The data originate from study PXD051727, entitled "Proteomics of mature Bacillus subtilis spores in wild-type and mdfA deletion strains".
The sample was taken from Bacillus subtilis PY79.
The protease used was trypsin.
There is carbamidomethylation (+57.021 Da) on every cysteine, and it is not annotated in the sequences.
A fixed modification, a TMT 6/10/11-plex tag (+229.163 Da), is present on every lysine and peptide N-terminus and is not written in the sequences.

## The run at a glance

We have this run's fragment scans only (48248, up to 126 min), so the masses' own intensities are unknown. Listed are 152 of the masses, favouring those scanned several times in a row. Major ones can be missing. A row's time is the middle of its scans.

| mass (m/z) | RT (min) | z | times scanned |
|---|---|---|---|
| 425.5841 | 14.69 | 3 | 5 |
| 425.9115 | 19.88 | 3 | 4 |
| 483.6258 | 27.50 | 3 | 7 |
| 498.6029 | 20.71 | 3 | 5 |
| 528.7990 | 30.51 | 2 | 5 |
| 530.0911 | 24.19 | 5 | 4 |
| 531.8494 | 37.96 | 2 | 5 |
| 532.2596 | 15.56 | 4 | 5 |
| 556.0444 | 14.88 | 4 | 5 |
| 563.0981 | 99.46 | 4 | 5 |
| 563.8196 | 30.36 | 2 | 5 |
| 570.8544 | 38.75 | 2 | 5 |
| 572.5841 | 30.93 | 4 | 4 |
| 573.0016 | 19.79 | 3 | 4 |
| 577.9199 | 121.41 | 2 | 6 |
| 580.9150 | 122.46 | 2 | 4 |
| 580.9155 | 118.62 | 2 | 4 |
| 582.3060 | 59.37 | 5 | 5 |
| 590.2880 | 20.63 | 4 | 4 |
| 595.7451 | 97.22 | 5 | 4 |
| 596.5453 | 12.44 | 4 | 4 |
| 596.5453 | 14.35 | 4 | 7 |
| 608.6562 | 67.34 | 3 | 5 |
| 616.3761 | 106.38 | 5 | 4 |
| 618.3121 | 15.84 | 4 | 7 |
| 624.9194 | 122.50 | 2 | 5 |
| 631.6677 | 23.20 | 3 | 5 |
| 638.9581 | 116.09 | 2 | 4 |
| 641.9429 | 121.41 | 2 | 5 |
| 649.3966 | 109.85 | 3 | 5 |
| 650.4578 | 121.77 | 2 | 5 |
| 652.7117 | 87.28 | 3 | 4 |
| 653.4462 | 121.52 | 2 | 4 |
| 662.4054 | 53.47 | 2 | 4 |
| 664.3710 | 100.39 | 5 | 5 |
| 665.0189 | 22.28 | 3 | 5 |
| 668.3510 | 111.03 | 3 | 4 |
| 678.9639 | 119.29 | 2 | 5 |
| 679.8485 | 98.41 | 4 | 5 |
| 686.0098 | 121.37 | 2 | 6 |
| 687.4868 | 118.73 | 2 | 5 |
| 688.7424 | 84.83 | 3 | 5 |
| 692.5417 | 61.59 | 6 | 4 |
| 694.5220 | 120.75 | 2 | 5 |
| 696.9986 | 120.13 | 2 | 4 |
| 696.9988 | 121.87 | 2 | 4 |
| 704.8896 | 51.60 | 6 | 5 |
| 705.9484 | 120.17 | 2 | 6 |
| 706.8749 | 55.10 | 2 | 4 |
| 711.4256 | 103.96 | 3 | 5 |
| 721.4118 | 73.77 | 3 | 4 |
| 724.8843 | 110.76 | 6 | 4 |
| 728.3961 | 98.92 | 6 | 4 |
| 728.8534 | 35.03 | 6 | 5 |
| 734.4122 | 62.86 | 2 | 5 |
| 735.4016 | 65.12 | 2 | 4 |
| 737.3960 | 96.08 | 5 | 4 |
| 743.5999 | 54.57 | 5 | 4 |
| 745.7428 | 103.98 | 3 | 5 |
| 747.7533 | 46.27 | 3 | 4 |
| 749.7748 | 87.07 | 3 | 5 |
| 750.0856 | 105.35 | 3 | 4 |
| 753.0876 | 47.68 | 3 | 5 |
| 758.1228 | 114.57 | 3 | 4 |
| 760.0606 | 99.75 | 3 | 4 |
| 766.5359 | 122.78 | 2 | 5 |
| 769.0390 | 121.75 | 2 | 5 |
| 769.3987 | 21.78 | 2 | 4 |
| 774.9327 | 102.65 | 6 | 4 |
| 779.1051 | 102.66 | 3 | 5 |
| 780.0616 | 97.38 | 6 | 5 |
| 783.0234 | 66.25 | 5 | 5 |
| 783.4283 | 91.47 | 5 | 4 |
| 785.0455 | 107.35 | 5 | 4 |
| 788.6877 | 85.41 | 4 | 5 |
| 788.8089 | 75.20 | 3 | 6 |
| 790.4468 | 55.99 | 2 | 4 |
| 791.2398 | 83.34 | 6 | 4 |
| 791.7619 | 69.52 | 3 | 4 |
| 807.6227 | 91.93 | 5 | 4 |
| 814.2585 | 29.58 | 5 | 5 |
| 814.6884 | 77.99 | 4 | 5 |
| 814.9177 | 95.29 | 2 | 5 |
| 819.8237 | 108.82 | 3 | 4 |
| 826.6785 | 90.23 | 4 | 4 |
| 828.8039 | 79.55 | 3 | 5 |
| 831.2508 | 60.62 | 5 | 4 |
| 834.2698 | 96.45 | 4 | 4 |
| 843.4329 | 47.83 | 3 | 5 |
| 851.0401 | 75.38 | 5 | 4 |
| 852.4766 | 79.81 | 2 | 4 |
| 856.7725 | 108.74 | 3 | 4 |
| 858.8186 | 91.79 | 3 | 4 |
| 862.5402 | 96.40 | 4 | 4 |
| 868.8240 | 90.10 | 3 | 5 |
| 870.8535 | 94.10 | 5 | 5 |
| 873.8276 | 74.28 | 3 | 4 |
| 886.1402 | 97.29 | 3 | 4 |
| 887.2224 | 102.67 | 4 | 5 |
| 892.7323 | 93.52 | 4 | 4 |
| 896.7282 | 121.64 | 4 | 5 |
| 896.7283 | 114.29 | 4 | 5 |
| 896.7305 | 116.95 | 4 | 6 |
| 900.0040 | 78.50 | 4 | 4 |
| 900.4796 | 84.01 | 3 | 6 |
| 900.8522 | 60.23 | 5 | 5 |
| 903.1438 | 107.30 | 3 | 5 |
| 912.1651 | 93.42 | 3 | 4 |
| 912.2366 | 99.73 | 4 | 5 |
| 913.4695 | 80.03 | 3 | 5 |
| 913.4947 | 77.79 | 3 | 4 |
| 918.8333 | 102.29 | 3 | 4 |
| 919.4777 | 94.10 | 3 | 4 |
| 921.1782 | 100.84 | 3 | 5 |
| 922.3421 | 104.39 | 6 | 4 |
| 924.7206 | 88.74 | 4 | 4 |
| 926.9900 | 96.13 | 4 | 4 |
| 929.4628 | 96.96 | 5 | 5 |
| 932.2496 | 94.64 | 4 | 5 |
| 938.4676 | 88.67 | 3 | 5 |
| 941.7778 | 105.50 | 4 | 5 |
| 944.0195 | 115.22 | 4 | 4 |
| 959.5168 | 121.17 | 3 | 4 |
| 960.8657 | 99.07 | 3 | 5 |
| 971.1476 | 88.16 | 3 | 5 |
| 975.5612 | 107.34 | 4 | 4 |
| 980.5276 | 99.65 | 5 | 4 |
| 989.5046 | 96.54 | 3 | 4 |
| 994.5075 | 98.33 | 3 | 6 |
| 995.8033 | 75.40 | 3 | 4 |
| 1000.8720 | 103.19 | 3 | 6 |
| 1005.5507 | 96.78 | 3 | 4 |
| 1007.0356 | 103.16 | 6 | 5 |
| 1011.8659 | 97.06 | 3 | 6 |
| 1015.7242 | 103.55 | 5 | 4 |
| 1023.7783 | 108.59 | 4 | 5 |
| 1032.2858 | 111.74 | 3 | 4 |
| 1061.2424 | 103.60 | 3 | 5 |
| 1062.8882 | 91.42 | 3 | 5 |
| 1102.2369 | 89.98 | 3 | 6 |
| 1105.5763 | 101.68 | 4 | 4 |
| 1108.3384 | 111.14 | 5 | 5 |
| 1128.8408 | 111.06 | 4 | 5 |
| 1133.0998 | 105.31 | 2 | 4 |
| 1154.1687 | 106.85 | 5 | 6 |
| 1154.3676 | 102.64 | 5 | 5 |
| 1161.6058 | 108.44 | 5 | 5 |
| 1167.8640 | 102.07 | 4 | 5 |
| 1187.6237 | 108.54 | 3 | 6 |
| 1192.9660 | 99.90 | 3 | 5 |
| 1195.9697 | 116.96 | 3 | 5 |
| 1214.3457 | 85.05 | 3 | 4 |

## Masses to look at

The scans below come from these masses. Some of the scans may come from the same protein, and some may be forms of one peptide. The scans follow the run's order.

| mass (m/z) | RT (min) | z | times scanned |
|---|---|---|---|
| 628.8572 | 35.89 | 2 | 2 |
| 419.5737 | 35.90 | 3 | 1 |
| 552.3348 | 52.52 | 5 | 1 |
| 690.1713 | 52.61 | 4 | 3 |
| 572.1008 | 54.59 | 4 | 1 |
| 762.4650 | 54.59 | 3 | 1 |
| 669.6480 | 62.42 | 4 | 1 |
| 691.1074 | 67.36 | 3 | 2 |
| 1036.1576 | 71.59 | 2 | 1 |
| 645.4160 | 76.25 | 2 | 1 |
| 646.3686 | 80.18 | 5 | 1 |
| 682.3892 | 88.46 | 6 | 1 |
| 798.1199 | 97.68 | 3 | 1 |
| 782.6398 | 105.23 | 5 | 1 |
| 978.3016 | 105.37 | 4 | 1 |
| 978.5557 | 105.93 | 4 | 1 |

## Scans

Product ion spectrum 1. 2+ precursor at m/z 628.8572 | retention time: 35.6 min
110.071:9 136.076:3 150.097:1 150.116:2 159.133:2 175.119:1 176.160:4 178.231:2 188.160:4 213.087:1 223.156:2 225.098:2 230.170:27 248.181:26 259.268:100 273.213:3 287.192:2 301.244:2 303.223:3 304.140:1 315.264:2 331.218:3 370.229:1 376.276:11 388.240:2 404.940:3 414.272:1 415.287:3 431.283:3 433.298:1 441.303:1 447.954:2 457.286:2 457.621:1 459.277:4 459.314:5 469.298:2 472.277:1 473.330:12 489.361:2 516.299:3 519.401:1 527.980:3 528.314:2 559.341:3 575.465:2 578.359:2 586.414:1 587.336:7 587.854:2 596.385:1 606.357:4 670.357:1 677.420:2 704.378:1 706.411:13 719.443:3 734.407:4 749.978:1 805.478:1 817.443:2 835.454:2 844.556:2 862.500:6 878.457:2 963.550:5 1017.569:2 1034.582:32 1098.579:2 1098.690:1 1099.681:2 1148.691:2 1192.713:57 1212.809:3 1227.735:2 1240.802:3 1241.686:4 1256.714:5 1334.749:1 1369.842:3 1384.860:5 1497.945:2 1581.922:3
Candidates:
1. TGAGAFM[+15.9949]K: 0.90
From: Pyrimidine-nucleoside phosphorylase (pdp, P39142)
Peak identities: intact tag = 230.170 | a6 = 706.411 | y1 = 376.276 | b5 = 587.336 | y7-CH4SO = 862.500 | prec = 1256.714 | y2-CH4SO = 459.314 | b3 = 459.277 | b6 = 734.407 | b4 = 516.299 | a5 = 559.341 | a1 = 303.223 | a3 = 431.283 | b1 = 331.218 | b2 = 388.240 | b7-CH4SO = 817.443 | y4-CH4SO = 677.420 | y6-CH4SO = 805.478 | b2-H2O = 370.229

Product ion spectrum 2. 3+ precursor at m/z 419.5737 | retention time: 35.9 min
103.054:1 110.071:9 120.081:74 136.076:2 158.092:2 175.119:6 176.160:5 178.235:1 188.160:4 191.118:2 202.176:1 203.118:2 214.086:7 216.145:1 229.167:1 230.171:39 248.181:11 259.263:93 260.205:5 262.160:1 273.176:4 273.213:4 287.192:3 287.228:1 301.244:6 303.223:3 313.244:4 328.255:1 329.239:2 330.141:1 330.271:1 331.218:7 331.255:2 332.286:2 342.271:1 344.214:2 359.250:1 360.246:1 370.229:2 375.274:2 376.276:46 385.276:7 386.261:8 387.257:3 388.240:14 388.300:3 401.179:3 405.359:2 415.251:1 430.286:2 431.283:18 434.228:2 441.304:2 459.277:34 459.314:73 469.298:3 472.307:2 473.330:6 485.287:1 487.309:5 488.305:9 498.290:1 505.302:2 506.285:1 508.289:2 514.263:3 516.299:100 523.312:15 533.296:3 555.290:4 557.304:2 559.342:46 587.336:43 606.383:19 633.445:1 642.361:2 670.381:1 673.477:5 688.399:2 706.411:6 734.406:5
The same neutral mass as scan 1, at another charge and at about the same time. Shared peaks include scan 1's b1, b2, b3, b4, b5, b6 and y1.
Candidates:
1. TGAGAFM[+15.9949]K: 0.99
From: Pyrimidine-nucleoside phosphorylase (pdp, P39142)
Peak identities: b4 = 516.299 | imm. F = 120.081 | y2-CH4SO = 459.314 | y1 = 376.276 | a5 = 559.342 | b5 = 587.336 | intact tag = 230.171 | b3 = 459.277 | y3-CH4SO = 606.383 | a3 = 431.283 | y2 = 523.312 | b2 = 388.240 | a4 = 488.305 | b1 = 331.218 | a6 = 706.411 | b6 = 734.406 | a1 = 303.223 | y2-H2O = 505.302 | b2-H2O = 370.229 | y2-NH3 = 506.285 | b4-H2O = 498.290 | y1-NH3 = 359.250 | y2(2+) = 262.160 | y3 = 670.381 | a2 = 360.246

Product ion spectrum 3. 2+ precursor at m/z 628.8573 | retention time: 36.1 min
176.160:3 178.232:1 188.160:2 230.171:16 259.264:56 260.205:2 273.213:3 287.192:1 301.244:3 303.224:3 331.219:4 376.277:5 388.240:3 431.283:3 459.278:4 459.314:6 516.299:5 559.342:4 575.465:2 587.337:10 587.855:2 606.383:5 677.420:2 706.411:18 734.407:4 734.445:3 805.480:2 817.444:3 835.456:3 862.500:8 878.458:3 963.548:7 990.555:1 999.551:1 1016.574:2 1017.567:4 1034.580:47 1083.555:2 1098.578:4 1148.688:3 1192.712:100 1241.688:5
Same precursor as scan 1. Shared peaks include scan 1's b1, b2, b3, b4, b5, b6 and y1.
Candidates:
1. TGAGAFM[+15.9949]K: 0.90
From: Pyrimidine-nucleoside phosphorylase (pdp, P39142)
Peak identities: a6 = 706.411 | intact tag = 230.171 | b5 = 587.337 | y7-CH4SO = 862.500 | y2-CH4SO = 459.314 | y1 = 376.277 | y3-CH4SO = 606.383 | b4 = 516.299 | b6 = 734.407 | b3 = 459.278 | a5 = 559.342 | b1 = 331.219 | a3 = 431.283 | y5-CH4SO = 734.445 | a1 = 303.224 | b7-CH4SO = 817.444 | b2 = 388.240 | y4-CH4SO = 677.420 | y6-CH4SO = 805.480

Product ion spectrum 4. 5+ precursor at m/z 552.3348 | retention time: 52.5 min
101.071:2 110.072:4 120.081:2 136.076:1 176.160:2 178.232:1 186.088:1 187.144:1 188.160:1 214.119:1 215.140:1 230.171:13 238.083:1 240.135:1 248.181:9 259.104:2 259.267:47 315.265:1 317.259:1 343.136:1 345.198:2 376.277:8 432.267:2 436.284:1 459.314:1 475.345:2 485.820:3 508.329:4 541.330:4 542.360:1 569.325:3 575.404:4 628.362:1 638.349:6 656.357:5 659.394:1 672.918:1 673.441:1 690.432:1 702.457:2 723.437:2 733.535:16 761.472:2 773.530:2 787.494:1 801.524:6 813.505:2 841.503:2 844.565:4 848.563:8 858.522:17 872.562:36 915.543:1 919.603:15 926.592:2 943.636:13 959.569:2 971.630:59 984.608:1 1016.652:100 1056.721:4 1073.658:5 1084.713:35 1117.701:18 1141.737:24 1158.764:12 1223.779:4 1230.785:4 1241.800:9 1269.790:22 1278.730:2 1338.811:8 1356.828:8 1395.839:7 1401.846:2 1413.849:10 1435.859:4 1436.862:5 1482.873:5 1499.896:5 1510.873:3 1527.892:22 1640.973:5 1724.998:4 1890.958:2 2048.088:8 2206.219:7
Candidates:
1. DKVAVIGQSGNLTPADKK: 0.90
From: Pyrimidine-nucleoside phosphorylase (pdp, P39142)
Peak identities: y5 = 1016.652 | b5 = 971.630 | b4 = 872.562 | b6 = 1084.713 | b7 = 1141.737 | b11 = 1527.892 | b8 = 1269.790 | y6 = 1117.701 | y2 = 733.535 | y4 = 919.603 | a5 = 943.636 | intact tag = 230.171 | b10 = 1413.849 | a8 = 1241.800 | y1 = 376.277 | b9 = 1356.828 | b9-H2O = 1338.811 | y3 = 848.563 | b10-H2O = 1395.839 | b3 = 801.524 | b12 = 1640.973 | a11 = 1499.896 | y7 = 1230.785 | a4 = 844.565 | a6 = 1056.721 | b13-NH3 = 1724.998 | b11-NH3 = 1510.873 | a3 = 773.530 | y9 = 1401.846 | b1 = 345.198 | imm. Q = 101.071 | b2 = 702.457 | internal-SGN = 259.104 | y8(2+) = 672.918 | internal-LT = 215.140 | internal-LT-CO = 187.144 | internal-GQ = 186.088

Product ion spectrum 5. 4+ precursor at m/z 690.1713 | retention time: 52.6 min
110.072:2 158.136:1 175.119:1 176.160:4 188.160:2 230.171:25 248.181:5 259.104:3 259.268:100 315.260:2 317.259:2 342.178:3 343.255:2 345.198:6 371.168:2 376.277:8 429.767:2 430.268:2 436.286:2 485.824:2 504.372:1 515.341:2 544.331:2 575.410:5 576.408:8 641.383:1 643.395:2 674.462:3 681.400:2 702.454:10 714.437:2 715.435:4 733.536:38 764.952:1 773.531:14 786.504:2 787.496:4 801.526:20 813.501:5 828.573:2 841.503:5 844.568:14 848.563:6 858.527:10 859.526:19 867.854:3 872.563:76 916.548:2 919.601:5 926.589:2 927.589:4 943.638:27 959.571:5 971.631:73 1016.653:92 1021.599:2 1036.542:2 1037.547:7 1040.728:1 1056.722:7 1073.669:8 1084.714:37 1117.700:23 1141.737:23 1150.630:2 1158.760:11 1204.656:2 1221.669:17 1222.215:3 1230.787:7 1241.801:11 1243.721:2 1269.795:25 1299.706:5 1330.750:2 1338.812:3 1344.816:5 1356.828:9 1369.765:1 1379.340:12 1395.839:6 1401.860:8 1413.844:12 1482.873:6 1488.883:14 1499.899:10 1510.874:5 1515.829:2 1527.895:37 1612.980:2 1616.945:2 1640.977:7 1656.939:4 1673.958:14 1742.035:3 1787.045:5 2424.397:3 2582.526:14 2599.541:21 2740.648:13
Same neutral mass as scan 4, at another charge and at about the same time. The peaks in common include that scan's y1, y2, y3, y4, y5, y6, y7 and y9.
Candidates:
1. DKVAVIGQSGNLTPADKK: 0.99
From: Pyrimidine-nucleoside phosphorylase (pdp, P39142)
Peak identities: y5 = 1016.653 | b4 = 872.563 | b5 = 971.631 | y2 = 733.536 | b6 = 1084.714 | b11 = 1527.895 | a5 = 943.638 | b8 = 1269.795 | intact tag = 230.171 | b7 = 1141.737 | y6 = 1117.700 | b3 = 801.526 | a3 = 773.531 | y12 = 1673.958 | a4 = 844.568 | y10 = 1488.883 | prec(2+) = 1379.340 | b10 = 1413.844 | a8 = 1241.801 | a11 = 1499.899 | b2 = 702.454 | b9 = 1356.828 | y1 = 376.277 | y9 = 1401.860 | a6 = 1056.722 | y7 = 1230.787 | b12 = 1640.977 | b10-H2O = 1395.839 | y3 = 848.563 | b1 = 345.198 | y4 = 919.601 | b11-NH3 = 1510.874 | y13 = 1787.045 | y12-NH3 = 1656.939 | a2 = 674.462 | b9-H2O = 1338.812 | b13 = 1742.035 | internal-SGN = 259.104 | a12 = 1612.980 | y11 = 1616.945 | internal-ADK = 544.331 | internal-PADK = 641.383

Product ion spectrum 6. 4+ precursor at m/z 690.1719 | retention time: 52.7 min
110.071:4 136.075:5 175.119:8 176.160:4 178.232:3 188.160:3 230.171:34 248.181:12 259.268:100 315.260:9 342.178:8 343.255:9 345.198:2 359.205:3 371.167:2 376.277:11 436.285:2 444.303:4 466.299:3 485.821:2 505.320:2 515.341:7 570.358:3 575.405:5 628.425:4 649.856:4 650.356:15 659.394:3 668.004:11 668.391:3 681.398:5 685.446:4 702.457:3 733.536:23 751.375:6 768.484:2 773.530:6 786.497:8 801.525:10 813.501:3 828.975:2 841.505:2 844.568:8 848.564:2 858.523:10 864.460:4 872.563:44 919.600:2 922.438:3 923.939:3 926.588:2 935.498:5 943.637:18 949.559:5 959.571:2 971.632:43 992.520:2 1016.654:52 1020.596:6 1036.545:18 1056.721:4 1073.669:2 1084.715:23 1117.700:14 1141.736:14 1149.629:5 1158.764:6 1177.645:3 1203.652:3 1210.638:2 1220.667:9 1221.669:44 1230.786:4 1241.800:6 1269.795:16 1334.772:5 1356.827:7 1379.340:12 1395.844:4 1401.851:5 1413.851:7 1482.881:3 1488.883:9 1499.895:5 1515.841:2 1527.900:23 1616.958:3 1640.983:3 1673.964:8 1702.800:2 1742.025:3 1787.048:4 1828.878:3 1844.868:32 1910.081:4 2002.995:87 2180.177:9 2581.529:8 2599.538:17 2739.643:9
Same precursor as scan 5 and at about the same time. The peaks in common include that scan's y4, y5, y6, y7, y9, y10, y12 and y13.
Candidates:
1. DKVAVIGQSGNLTPADKK: 0.99
From: Pyrimidine-nucleoside phosphorylase (pdp, P39142)
Peak identities: y5 = 1016.654 | b4 = 872.563 | b5 = 971.632 | intact tag = 230.171 | y2 = 733.536 | b6 = 1084.715 | b11 = 1527.900 | a5 = 943.637 | b8 = 1269.795 | y6 = 1117.700 | b7 = 1141.736 | prec(2+) = 1379.340 | y1 = 376.277 | b3 = 801.525 | y10 = 1488.883 | y12 = 1673.964 | a4 = 844.568 | b9 = 1356.827 | b10 = 1413.851 | a3 = 773.530 | a8 = 1241.800 | y9 = 1401.851 | a11 = 1499.895 | y7 = 1230.786 | b10-H2O = 1395.844 | a6 = 1056.721 | y13 = 1787.048 | b2 = 702.457 | b12 = 1640.983 | b13 = 1742.025 | b1 = 345.198 | y4 = 919.600 | y3 = 848.564 | y12-NH3(2+) = 828.975

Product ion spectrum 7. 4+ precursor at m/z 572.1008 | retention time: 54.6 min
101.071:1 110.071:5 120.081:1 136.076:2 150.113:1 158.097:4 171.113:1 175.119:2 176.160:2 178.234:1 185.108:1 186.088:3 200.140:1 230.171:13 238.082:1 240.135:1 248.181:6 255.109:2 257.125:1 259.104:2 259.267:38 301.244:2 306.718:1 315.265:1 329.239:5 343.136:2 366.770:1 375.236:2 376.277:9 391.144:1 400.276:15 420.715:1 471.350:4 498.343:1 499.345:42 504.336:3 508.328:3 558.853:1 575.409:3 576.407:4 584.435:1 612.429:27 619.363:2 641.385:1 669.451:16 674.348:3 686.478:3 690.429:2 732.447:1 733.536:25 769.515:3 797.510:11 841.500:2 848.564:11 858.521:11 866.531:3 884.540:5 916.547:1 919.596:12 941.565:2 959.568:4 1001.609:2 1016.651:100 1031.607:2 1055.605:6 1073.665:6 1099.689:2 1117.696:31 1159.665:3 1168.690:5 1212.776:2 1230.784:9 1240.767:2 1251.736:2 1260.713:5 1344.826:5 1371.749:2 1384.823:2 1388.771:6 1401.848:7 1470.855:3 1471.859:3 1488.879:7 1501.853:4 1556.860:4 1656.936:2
Relative to scan 4, this peptide measures about 472.26 Da lighter. The peaks in common include that scan's y1, y2, y3, y4, y5, y6, y7 and y9. Shifted by that mass: scan 4's b8 to 797.510 (b6 here), b10 to 941.565 (b8 here), b11 to 1055.605 (b9 here), b12 to 1168.690 (b10 here).
Candidates:
1. VAVIGQSGNLTPADKK: 0.99
From: Pyrimidine-nucleoside phosphorylase (pdp, P39142)
Peak identities: y5 = 1016.651 | b3 = 499.345 | y6 = 1117.696 | b4 = 612.429 | y2 = 733.536 | b5 = 669.451 | b2 = 400.276 | intact tag = 230.171 | y4 = 919.596 | y3 = 848.564 | b6 = 797.510 | y1 = 376.277 | y7 = 1230.784 | y9 = 1401.848 | y10 = 1488.879 | b9 = 1055.605 | b7 = 884.540 | b10 = 1168.690 | y8 = 1344.826 | b1 = 329.239 | a3 = 471.350 | b7-H2O = 866.531 | internal-GQ = 186.088 | a6 = 769.515 | y10-NH3 = 1471.859 | y9-NH3 = 1384.823 | internal-SGN = 259.104 | y6-H2O = 1099.689 | y7-H2O = 1212.776 | b8 = 941.565 | a1 = 301.244 | y12-NH3 = 1656.936 | b11-H2O = 1251.736 | a4 = 584.435 | imm. Q = 101.071 | internal-AV = 171.113 | internal-PADK = 641.385

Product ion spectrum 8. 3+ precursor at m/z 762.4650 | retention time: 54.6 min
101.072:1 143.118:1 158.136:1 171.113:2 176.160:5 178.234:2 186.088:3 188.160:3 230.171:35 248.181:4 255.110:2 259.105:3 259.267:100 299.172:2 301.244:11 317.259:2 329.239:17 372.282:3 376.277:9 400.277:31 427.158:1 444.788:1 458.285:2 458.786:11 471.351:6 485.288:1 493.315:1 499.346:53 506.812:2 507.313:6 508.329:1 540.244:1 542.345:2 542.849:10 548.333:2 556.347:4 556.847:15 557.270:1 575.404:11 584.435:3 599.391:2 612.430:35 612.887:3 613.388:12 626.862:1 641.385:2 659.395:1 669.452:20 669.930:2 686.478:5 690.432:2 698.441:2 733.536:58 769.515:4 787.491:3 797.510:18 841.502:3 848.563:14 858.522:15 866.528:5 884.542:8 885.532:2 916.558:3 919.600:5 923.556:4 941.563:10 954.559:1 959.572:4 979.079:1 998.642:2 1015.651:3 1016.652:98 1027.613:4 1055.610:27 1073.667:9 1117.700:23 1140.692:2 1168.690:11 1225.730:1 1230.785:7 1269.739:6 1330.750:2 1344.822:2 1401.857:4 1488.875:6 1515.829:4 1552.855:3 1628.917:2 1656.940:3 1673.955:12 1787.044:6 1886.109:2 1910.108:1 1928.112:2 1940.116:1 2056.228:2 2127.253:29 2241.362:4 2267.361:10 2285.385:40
Same neutral mass as scan 7, at another charge and at about the same time. The peaks in common include scan 7's y3, y4, y5, y6, y7, y8, y9 and y10.
Candidates:
1. VAVIGQSGNLTPADKK: 0.99
From: Pyrimidine-nucleoside phosphorylase (pdp, P39142)
Peak identities: y5 = 1016.652 | y2 = 733.536 | b3 = 499.346 | prec = 2285.385 | b4 = 612.430 | intact tag = 230.171 | b2 = 400.277 | b9 = 1055.610 | y6 = 1117.700 | b5 = 669.452 | b6 = 797.510 | b1 = 329.239 | y3 = 848.563 | y12 = 1673.955 | a1 = 301.244 | b10 = 1168.690 | b8 = 941.563 | y1 = 376.277 | b7 = 884.542 | y7 = 1230.785 | b11 = 1269.739 | a3 = 471.351 | y10 = 1488.875 | y13 = 1787.044 | y4 = 919.600 | b7-H2O = 866.528 | a6 = 769.515 | a9 = 1027.613 | b8-H2O = 923.556 | y9 = 1401.857 | internal-GQ = 186.088 | internal-SGN = 259.105 | y12-NH3 = 1656.940 | b14 = 1552.855 | a4 = 584.435 | a2 = 372.282 | a10 = 1140.692 | internal-AV = 171.113 | y5-H2O = 998.642 | y14 = 1886.109 | y8 = 1344.822 | internal-PADK = 641.385 | internal-IGQ = 299.172 | b15 = 1910.108 | y15(2+) = 979.079 | internal-AV-CO = 143.118 | y15-NH3 = 1940.116 | imm. Q = 101.072

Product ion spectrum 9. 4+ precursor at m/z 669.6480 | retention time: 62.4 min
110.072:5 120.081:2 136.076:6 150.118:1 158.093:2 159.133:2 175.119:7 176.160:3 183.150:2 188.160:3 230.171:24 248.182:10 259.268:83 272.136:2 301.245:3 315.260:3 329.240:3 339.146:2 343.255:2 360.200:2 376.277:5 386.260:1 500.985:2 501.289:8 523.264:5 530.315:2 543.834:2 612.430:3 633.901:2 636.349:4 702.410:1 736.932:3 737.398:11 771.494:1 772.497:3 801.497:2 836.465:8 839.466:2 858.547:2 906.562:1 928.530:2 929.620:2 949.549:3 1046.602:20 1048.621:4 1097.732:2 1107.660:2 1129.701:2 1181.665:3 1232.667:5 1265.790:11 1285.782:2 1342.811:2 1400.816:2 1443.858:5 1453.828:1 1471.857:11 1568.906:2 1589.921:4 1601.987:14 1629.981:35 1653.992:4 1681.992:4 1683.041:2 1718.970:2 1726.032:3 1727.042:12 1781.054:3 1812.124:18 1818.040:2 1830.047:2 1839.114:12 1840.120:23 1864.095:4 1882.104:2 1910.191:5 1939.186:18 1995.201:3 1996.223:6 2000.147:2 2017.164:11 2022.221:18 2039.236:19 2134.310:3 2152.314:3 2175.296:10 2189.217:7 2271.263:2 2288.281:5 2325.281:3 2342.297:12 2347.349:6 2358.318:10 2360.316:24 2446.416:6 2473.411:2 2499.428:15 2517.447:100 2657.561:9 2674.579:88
Candidates:
1. VGDKVEKGEPLVTLYANR: 0.99
From: Pyrimidine-nucleoside phosphorylase (pdp, P39142)
Peak identities: b9 = 1629.981 | intact tag = 230.171 | b11 = 1840.120 | y9 = 1046.602 | a11 = 1812.124 | b12 = 1939.186 | b13-H2O = 2022.221 | a9 = 1601.987 | b10 = 1727.042 | y6 = 737.398 | y15 = 2175.296 | b3 = 501.289 | y7 = 836.465 | y1 = 175.119 | y17 = 2347.349 | imm. Y = 136.076 | y4 = 523.264 | y11 = 1232.667 | y12 = 1589.921 | y5 = 636.349 | b1 = 329.240 | a1 = 301.245 | y8 = 949.549 | internal-GDK = 530.315 | y3 = 360.200 | y13 = 1718.970 | b6(2+) = 543.834 | y2-NH3 = 272.136 | b8(3+) = 500.985 | b4 = 858.547 | y14 = 1818.040 | y1-NH3 = 158.093 | b2 = 386.260

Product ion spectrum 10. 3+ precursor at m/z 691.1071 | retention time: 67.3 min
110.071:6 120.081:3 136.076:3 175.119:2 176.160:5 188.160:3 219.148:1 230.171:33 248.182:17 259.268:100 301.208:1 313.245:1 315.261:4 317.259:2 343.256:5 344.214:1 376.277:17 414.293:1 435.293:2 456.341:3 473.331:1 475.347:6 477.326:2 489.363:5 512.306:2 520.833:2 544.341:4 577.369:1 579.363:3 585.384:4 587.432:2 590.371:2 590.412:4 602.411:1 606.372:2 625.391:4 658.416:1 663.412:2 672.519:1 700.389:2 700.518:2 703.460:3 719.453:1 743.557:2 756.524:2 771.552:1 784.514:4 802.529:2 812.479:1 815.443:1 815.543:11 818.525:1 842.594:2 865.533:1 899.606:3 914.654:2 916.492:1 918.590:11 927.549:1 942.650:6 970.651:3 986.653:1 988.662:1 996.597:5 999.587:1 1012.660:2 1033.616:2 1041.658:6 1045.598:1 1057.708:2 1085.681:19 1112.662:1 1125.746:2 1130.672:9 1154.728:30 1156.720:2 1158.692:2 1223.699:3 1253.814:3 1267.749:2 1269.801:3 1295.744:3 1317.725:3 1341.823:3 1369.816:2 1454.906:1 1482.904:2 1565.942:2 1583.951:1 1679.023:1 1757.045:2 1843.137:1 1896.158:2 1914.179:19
Candidates:
1. KIAAGADAIVLDVK: 0.99
From: Pyrimidine-nucleoside phosphorylase (pdp, P39142)
Peak identities: intact tag = 230.171 | b7 = 1085.681 | y1 = 376.277 | y2 = 475.347 | y5-H2O = 784.514 | b6 = 970.651 | b5 = 899.606 | y4 = 703.460 | b9 = 1269.801 | b2 = 700.518 | y10-H2O(2+) = 606.372 | y5 = 802.529 | b1 = 587.432 | b8 = 1156.720 | y3 = 590.371 | a3 = 743.557 | b4 = 842.594 | b3 = 771.552 | a2 = 672.519 | b13-NH3 = 1679.023 | y7 = 986.653
Probably mixed in: NPALPFTTSTLQQEAAR/3 at m/z 692.04, with y1 = 175.119 | b3 = 512.306 | b4 = 625.391 | y7 = 815.443 | y8 = 916.492

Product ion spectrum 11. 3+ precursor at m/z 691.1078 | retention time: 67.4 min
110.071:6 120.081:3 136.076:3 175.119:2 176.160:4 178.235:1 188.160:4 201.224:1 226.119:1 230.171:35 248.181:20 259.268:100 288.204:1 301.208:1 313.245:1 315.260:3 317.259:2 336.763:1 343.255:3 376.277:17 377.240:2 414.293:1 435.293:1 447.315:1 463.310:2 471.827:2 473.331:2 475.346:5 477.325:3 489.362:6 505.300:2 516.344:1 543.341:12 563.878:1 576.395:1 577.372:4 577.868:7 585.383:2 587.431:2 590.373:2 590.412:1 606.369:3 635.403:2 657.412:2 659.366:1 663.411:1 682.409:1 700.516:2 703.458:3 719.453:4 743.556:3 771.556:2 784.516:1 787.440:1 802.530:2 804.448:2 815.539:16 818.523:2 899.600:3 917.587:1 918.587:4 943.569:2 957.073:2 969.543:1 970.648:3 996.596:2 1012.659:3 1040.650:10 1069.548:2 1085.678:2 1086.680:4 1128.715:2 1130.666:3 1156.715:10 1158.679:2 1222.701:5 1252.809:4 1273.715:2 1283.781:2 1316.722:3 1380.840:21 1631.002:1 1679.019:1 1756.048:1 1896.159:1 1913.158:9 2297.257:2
Same precursor as scan 10 and at about the same time. Recurring here: scan 10's b6, b7, b8, y1, y2, y3, y4 and y5.
Candidates:
1. KIAAGADAIVLDVK: 0.99
From: Pyrimidine-nucleoside phosphorylase (pdp, P39142)
Peak identities: intact tag = 230.171 | y1 = 376.277 | b7(2+) = 543.341 | b8 = 1156.715 | y2 = 475.346 | y10-H2O(2+) = 606.369 | y4 = 703.458 | a3 = 743.556 | b6 = 970.648 | b7 = 1085.678 | b2 = 700.516 | b1 = 587.431 | a8 = 1128.715 | y5 = 802.530 | b9(2+) = 635.403 | y3 = 590.373 | b3 = 771.556 | y5-H2O = 784.516 | b13-NH3 = 1679.019

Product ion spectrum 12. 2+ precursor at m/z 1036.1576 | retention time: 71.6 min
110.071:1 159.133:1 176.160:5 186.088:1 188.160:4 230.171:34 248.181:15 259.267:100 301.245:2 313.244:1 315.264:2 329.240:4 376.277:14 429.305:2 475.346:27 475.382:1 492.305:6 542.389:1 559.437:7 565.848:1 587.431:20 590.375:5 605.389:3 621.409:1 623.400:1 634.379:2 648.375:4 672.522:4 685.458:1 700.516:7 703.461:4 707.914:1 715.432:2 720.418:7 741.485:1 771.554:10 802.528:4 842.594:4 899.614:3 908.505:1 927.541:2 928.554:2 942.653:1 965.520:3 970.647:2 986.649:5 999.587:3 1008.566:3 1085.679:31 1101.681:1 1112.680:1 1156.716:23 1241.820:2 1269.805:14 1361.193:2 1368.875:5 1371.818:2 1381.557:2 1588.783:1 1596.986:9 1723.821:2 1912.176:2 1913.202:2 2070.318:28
Same neutral mass as scan 11, at another charge, but 4 min later. The peaks in common include scan 11's b6, b7, b8, y1, y2, y3, y4 and y5.
Candidates:
1. KIAAGADAIVLDVK: 0.99
From: Pyrimidine-nucleoside phosphorylase (pdp, P39142)
Peak identities: intact tag = 230.171 | b7 = 1085.679 | y2 = 475.346 | b8 = 1156.716 | b1 = 587.431 | y1 = 376.277 | b9 = 1269.805 | b3 = 771.554 | b12 = 1596.986 | a1 = 559.437 | b2 = 700.516 | y7 = 986.649 | b10 = 1368.875 | y3 = 590.375 | y5 = 802.528 | y4 = 703.461 | b4 = 842.594 | a2 = 672.522 | b5 = 899.614 | b6 = 970.647 | y12 = 1371.818 | y8 = 1101.681 | b11(2+) = 741.485 | a6 = 942.653

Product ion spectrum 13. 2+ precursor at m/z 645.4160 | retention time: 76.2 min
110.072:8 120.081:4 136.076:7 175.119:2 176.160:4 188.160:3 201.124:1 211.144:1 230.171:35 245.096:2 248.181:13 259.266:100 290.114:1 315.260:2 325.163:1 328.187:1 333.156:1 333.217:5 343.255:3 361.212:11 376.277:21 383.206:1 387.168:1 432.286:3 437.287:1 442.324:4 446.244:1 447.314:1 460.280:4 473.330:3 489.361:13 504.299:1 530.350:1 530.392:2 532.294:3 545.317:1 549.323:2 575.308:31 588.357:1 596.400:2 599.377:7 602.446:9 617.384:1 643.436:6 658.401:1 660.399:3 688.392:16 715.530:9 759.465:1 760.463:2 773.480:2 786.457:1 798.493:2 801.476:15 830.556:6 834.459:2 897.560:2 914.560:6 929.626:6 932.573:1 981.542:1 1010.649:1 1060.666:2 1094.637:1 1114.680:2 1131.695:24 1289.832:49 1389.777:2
Candidates:
1. MVDIIIK: 0.99
From: Pyrimidine-nucleoside phosphorylase (pdp, P39142)
Peak identities: prec = 1289.832 | intact tag = 230.171 | b3 = 575.308 | y1 = 376.277 | b4 = 688.392 | b5 = 801.476 | y2 = 489.361 | b1 = 361.212 | y4 = 715.530 | y3 = 602.446 | b6 = 914.560 | y6 = 929.626 | y5 = 830.556 | a1 = 333.217 | b2 = 460.280 | a2 = 432.286 | a4 = 660.399 | a5 = 773.480 | internal-VDI = 328.187

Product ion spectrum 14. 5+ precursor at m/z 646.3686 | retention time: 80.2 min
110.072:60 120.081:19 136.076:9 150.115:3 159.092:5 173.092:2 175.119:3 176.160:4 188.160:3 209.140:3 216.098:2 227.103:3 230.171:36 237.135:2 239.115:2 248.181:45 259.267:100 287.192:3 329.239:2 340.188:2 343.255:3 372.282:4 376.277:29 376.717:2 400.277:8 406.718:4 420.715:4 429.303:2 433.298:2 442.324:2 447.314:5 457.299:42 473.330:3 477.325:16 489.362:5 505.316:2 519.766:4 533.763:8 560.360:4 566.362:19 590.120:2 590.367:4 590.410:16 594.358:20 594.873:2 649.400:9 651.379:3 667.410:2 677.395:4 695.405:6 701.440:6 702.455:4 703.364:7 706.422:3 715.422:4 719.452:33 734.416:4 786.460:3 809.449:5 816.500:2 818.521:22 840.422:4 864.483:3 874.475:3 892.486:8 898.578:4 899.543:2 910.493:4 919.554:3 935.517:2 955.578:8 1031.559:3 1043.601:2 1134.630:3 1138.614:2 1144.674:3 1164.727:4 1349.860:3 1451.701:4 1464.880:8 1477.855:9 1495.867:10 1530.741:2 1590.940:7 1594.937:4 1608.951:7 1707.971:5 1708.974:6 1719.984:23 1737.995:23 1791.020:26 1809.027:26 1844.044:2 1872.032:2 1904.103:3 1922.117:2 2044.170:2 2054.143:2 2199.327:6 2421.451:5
Candidates:
1. GLGHTGGTIDKLEAIM[+15.9949]GFHVELTK: 0.99
From: Pyrimidine-nucleoside phosphorylase (pdp, P39142)
Peak identities: imm. H = 110.072 | b3 = 457.299 | intact tag = 230.171 | y4 = 719.452 | y1 = 376.277 | b14 = 1809.027 | b14-H2O = 1791.020 | b13-H2O = 1719.984 | b13 = 1737.995 | y5 = 818.521 | b4 = 594.358 | imm. F = 120.081 | a4 = 566.362 | y3 = 590.410 | y2 = 477.325 | b11 = 1495.867 | b11-H2O = 1477.855 | b2 = 400.277 | y6 = 955.578 | b8-H2O = 892.486 | b12-H2O = 1590.940 | b12 = 1608.951 | y4-H2O = 701.440 | b5 = 695.405 | b7 = 809.449 | b5-H2O = 677.395 | b6-H2O = 734.416 | b8 = 910.493 | a2 = 372.282 | internal-DKLE = 715.422 | b15-H2O = 1904.103 | b1 = 287.192 | internal-HV-CO = 209.140 | a3 = 429.303 | b6(2+) = 376.717 | internal-HV = 237.135 | b10 = 1138.614 | a5 = 667.410 | internal-TGG = 216.098 | internal-HT = 239.115 | b15 = 1922.117

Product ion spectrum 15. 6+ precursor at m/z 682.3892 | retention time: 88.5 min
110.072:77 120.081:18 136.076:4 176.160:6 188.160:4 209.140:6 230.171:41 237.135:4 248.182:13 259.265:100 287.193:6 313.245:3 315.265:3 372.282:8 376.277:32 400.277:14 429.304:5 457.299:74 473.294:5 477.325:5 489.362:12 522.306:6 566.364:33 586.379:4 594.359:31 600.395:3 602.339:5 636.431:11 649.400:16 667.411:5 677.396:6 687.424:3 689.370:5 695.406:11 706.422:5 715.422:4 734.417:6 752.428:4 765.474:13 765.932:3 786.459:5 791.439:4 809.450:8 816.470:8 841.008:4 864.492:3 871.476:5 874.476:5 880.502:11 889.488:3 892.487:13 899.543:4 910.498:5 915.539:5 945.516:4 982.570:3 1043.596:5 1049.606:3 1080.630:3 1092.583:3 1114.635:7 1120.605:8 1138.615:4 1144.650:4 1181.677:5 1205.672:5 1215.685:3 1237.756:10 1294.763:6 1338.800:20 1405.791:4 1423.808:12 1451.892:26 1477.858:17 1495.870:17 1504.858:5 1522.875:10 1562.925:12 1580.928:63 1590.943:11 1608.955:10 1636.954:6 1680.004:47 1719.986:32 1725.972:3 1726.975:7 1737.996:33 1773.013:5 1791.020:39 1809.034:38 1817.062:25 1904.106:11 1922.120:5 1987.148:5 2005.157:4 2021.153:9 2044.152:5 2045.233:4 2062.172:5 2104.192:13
Compared with scan 14, this peptide measures about 861.48 Da heavier. Recurring here: scan 14's b8, b10, b11, b12, b13, b14, b15 and y1. Moved by the same mass: that scan's y2 to 1338.800 (y7 here), y3 to 1451.892 (y8 here), y4 to 1580.928 (y9 here), y5 to 1680.004 (y10 here), y6 to 1817.062 (y11 here).
Candidates:
1. GLGHTGGTIDKLEAIM[+15.9949]GFHVELTKDEFIK: 0.99
From: Pyrimidine-nucleoside phosphorylase (pdp, P39142)
Peak identities: imm. H = 110.072 | b3 = 457.299 | y9 = 1580.928 | y10 = 1680.004 | intact tag = 230.171 | b14-H2O = 1791.020 | b14 = 1809.034 | a4 = 566.364 | b13 = 1737.996 | b13-H2O = 1719.986 | y1 = 376.277 | b4 = 594.359 | y8 = 1451.892 | y11 = 1817.062 | y7 = 1338.800 | imm. F = 120.081 | b11 = 1495.870 | b11-H2O = 1477.858 | b2 = 400.277 | y4 = 765.474 | y14-CH4SO = 2104.192 | b8-H2O = 892.487 | y9-H2O = 1562.925 | y2 = 489.362 | b12-H2O = 1590.943 | b15-H2O = 1904.106 | b5 = 695.406 | y5 = 880.502 | y3 = 636.431 | b12 = 1608.955 | y6 = 1237.756 | y13 = 2021.153 | a2 = 372.282 | b7 = 809.450 | b10-H2O = 1120.605 | b1 = 287.193 | b6-H2O = 734.417 | internal-HV-CO = 209.140 | b5-H2O = 677.396 | b15 = 1922.120 | a3 = 429.304 | b17-CH4SO = 2062.172 | b8 = 910.498 | internal-DK = 473.294 | internal-KDE = 602.339 | a5 = 667.411 | b6 = 752.428 | internal-DKLE = 715.422 | internal-IDK = 586.379 | b16-CH4SO = 2005.157 | b10 = 1138.615 | internal-HV = 237.135 | b7-H2O = 791.439 | internal-KLE = 600.395 | internal-TIDK = 687.424 | y12(2+) = 982.570

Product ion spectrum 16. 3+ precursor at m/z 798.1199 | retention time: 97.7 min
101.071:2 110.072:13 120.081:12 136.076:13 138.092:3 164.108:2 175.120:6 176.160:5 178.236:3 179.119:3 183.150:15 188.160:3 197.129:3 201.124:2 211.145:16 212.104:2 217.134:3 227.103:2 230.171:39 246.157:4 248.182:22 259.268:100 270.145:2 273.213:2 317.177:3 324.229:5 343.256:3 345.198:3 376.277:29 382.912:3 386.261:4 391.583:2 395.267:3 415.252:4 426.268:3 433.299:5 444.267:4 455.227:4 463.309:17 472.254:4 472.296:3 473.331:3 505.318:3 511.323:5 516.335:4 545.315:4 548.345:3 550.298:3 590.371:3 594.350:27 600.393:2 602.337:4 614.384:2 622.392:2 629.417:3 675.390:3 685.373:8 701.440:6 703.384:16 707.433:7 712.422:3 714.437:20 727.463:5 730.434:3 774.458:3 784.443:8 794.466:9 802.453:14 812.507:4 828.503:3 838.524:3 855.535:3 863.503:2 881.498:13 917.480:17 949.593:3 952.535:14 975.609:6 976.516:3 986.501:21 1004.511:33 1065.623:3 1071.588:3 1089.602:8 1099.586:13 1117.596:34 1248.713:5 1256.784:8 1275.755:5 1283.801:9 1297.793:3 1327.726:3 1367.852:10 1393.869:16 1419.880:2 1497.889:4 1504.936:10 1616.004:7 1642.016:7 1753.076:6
Candidates:
1. DVTGTVN[+0.9840]SIPLIASSIMSK: 0.99
From: Pyrimidine-nucleoside phosphorylase (pdp, P39142)
Peak identities: intact tag = 230.171 | b9 = 1117.596 | b8 = 1004.511 | y1 = 376.277 | y3 = 594.350 | b8-H2O = 986.501 | b7 = 917.480 | y2 = 463.309 | b5 = 703.384 | y7 = 952.535 | b6 = 802.453 | b9-H2O = 1099.586 | y6 = 881.498 | y5 = 794.466 | a9 = 1089.602 | b5-H2O = 685.373 | b6-H2O = 784.443 | y4 = 707.433 | internal-IPL = 324.229 | y10 = 1275.755 | b3 = 545.315 | b4 = 602.337 | b2 = 444.267 | b11 = 1327.726 | a5 = 675.390 | internal-PLIA = 395.267 | b1 = 345.198 | y8 = 1065.623 | a6 = 774.458 | a8 = 976.516

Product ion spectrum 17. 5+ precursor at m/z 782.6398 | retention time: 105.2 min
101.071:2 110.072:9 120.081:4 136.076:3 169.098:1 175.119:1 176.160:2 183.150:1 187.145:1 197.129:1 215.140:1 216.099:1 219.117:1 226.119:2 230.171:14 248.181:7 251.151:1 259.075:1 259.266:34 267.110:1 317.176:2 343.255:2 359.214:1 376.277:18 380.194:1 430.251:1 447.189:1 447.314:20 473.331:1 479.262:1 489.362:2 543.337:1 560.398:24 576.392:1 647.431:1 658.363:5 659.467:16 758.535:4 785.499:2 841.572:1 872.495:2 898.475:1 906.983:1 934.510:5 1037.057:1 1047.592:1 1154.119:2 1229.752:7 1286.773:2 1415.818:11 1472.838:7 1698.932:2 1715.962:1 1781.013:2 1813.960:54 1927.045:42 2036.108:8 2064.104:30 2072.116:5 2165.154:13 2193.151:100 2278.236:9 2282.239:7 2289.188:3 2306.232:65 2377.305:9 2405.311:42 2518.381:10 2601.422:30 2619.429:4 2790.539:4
Candidates:
1. EAIDTLKGEGPEDLHELVLTLGSQM[+15.9949]VVLAK: 0.99
From: Pyrimidine-nucleoside phosphorylase (pdp, P39142)
Peak identities: b16 = 2193.151 | b17 = 2306.232 | b13 = 1813.960 | b14 = 1927.045 | b18 = 2405.311 | b15 = 2064.104 | b20-H2O = 2601.422 | y3 = 560.398 | y2 = 447.314 | y1 = 376.277 | y4 = 659.467 | intact tag = 230.171 | a16 = 2165.154 | b9 = 1415.818 | b19 = 2518.381 | imm. H = 110.072 | a17 = 2278.236 | a18 = 2377.305 | a15 = 2036.108 | b10 = 1472.838 | b7 = 1229.752 | b4 = 658.363 | b20 = 2619.429 | y5 = 758.535 | b17-NH3 = 2289.188 | b12 = 1698.932 | imm. Q = 101.071 | b6 = 872.495 | b8 = 1286.773 | internal-TL = 215.140 | internal-TL-CO = 187.145 | y6-CH4SO = 841.572 | internal-TL-H2O = 197.129 | internal-HELV = 479.262 | b3 = 543.337 | internal-LHE = 380.194 | b2 = 430.251 | b1 = 359.214 | internal-LH = 251.151 | internal-HE = 267.110 | internal-SQ = 216.099 | b13-H2O(2+) = 898.475

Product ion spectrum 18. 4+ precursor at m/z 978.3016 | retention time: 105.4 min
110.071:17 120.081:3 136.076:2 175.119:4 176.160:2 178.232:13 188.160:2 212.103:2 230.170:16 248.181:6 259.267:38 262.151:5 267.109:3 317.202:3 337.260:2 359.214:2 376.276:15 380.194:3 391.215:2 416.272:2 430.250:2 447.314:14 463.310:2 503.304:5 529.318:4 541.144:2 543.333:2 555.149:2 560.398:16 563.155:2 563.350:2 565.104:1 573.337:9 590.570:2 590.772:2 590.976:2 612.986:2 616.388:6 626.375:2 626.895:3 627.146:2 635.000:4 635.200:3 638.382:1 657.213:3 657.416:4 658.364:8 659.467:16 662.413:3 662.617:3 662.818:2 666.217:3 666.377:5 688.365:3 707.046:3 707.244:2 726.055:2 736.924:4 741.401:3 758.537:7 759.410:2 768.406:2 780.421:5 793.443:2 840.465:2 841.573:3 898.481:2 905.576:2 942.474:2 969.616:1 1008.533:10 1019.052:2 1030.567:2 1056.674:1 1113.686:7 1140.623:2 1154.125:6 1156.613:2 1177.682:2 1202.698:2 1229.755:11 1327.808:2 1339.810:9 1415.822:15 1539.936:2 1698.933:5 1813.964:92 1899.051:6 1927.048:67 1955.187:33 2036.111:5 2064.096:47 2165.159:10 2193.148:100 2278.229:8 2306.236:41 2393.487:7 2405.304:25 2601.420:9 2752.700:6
Candidates:
1. EAIDTLKGEGPEDLHELVLTLGSQM[+15.9949]VVLAK selected as M+1: 0.99
From: Pyrimidine-nucleoside phosphorylase (pdp, P39142)
Peak identities: b16 = 2193.148 | b13 = 1813.964 | b14 = 1927.048 | b15 = 2064.096 | b17 = 2306.236 | b18 = 2405.304 | imm. H = 110.071 | y3 = 560.398 | intact tag = 230.170 | y4 = 659.467 | y1 = 376.276 | b9 = 1415.822 | y2 = 447.314 | b7 = 1229.755 | a16 = 2165.159 | b20-H2O = 2601.420 | b4 = 658.364 | a17 = 2278.229 | y9-CH4SO = 1113.686 | y5 = 758.537 | a14 = 1899.051 | a15 = 2036.111 | b12 = 1698.933 | b10(2+) = 736.924 | internal-LKGE = 657.416 | y6-CH4SO = 841.573 | internal-LHE = 380.194 | internal-HE = 267.109 | b5-H2O = 741.401 | b3 = 543.333 | b1 = 359.214 | b2 = 430.250 | b13-H2O(2+) = 898.481 | b5 = 759.410 | y9 = 1177.682 | y6 = 905.576

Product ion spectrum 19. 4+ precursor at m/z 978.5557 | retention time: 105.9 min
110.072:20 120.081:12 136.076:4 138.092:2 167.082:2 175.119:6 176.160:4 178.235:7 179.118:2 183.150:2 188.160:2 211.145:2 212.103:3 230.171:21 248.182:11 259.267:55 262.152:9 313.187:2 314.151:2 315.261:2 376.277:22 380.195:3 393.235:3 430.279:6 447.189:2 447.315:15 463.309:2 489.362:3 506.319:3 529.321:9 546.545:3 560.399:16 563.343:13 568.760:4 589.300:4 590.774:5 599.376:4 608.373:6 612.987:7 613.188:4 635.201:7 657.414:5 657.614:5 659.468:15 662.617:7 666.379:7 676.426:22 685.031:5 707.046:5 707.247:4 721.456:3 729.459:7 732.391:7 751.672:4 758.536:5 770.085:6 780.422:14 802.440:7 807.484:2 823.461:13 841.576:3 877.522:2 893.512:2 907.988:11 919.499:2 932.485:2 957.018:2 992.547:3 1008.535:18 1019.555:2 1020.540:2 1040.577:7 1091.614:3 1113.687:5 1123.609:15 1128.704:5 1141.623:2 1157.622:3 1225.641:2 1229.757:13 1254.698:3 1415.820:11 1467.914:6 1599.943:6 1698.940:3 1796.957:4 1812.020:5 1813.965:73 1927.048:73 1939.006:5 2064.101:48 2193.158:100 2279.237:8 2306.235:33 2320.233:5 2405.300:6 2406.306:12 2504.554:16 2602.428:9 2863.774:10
Candidates:
1. EAIDTLKGEGPEDLHELVLTLGSQM[+15.9949]VVLAK selected as M+2: 0.90
From: Pyrimidine-nucleoside phosphorylase (pdp, P39142)
Peak identities: b16 = 2193.158 | b14 = 1927.048 | b13 = 1813.965 | b15 = 2064.101 | b17 = 2306.235 | y1 = 376.277 | intact tag = 230.171 | imm. H = 110.072 | y3 = 560.399 | y4 = 659.468 | y2 = 447.315 | b7 = 1229.757 | b18 13C = 2406.306 | b9 = 1415.820 | b20-NH3 = 2602.428 | b18(3+) = 802.440 | b18 = 2405.300 | y9-CH4SO = 1113.687 | internal-LKGE = 657.414 | y5 = 758.536 | y6-CH4SO = 841.576 | b12 = 1698.940 | internal-LHE = 380.195

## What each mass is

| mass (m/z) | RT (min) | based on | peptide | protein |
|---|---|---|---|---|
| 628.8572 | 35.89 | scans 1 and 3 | TGAGAFM[+15.9949]K | pdp |
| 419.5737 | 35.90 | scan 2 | TGAGAFM[+15.9949]K | pdp |
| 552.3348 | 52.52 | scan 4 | DKVAVIGQSGNLTPADKK | pdp |
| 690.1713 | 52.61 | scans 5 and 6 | DKVAVIGQSGNLTPADKK | pdp |
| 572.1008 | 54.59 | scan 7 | VAVIGQSGNLTPADKK | pdp |
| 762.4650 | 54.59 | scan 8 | VAVIGQSGNLTPADKK | pdp |
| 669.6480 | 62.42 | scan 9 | VGDKVEKGEPLVTLYANR | pdp |
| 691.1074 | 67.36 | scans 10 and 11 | KIAAGADAIVLDVK | pdp |
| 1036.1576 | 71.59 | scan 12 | KIAAGADAIVLDVK | pdp |
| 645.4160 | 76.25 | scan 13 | MVDIIIK | pdp |
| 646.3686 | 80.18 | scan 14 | GLGHTGGTIDKLEAIM[+15.9949]GFHVELTK | pdp |
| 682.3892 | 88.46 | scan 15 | GLGHTGGTIDKLEAIM[+15.9949]GFHVELTKDEFIK | pdp |
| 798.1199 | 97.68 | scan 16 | DVTGTVN[+0.9840]SIPLIASSIMSK | pdp |
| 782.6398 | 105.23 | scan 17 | EAIDTLKGEGPEDLHELVLTLGSQM[+15.9949]VVLAK | pdp |
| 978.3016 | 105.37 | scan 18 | EAIDTLKGEGPEDLHELVLTLGSQM[+15.9949]VVLAK selected as M+1 | pdp |
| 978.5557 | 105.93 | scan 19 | EAIDTLKGEGPEDLHELVLTLGSQM[+15.9949]VVLAK selected as M+2 | pdp |

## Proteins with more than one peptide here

- Scans 1, 2, 3, 4, 5, 6, 7, 8, 9, 10, 11, 12, 13, 14, 15, 16, 17, 18 and 19: 10 peptides of Pyrimidine-nucleoside phosphorylase (pdp, P39142). These scans cover residues 3-9, 113-141, 146-163, 169-209, 255-284 and 384-401 of its 433 residues.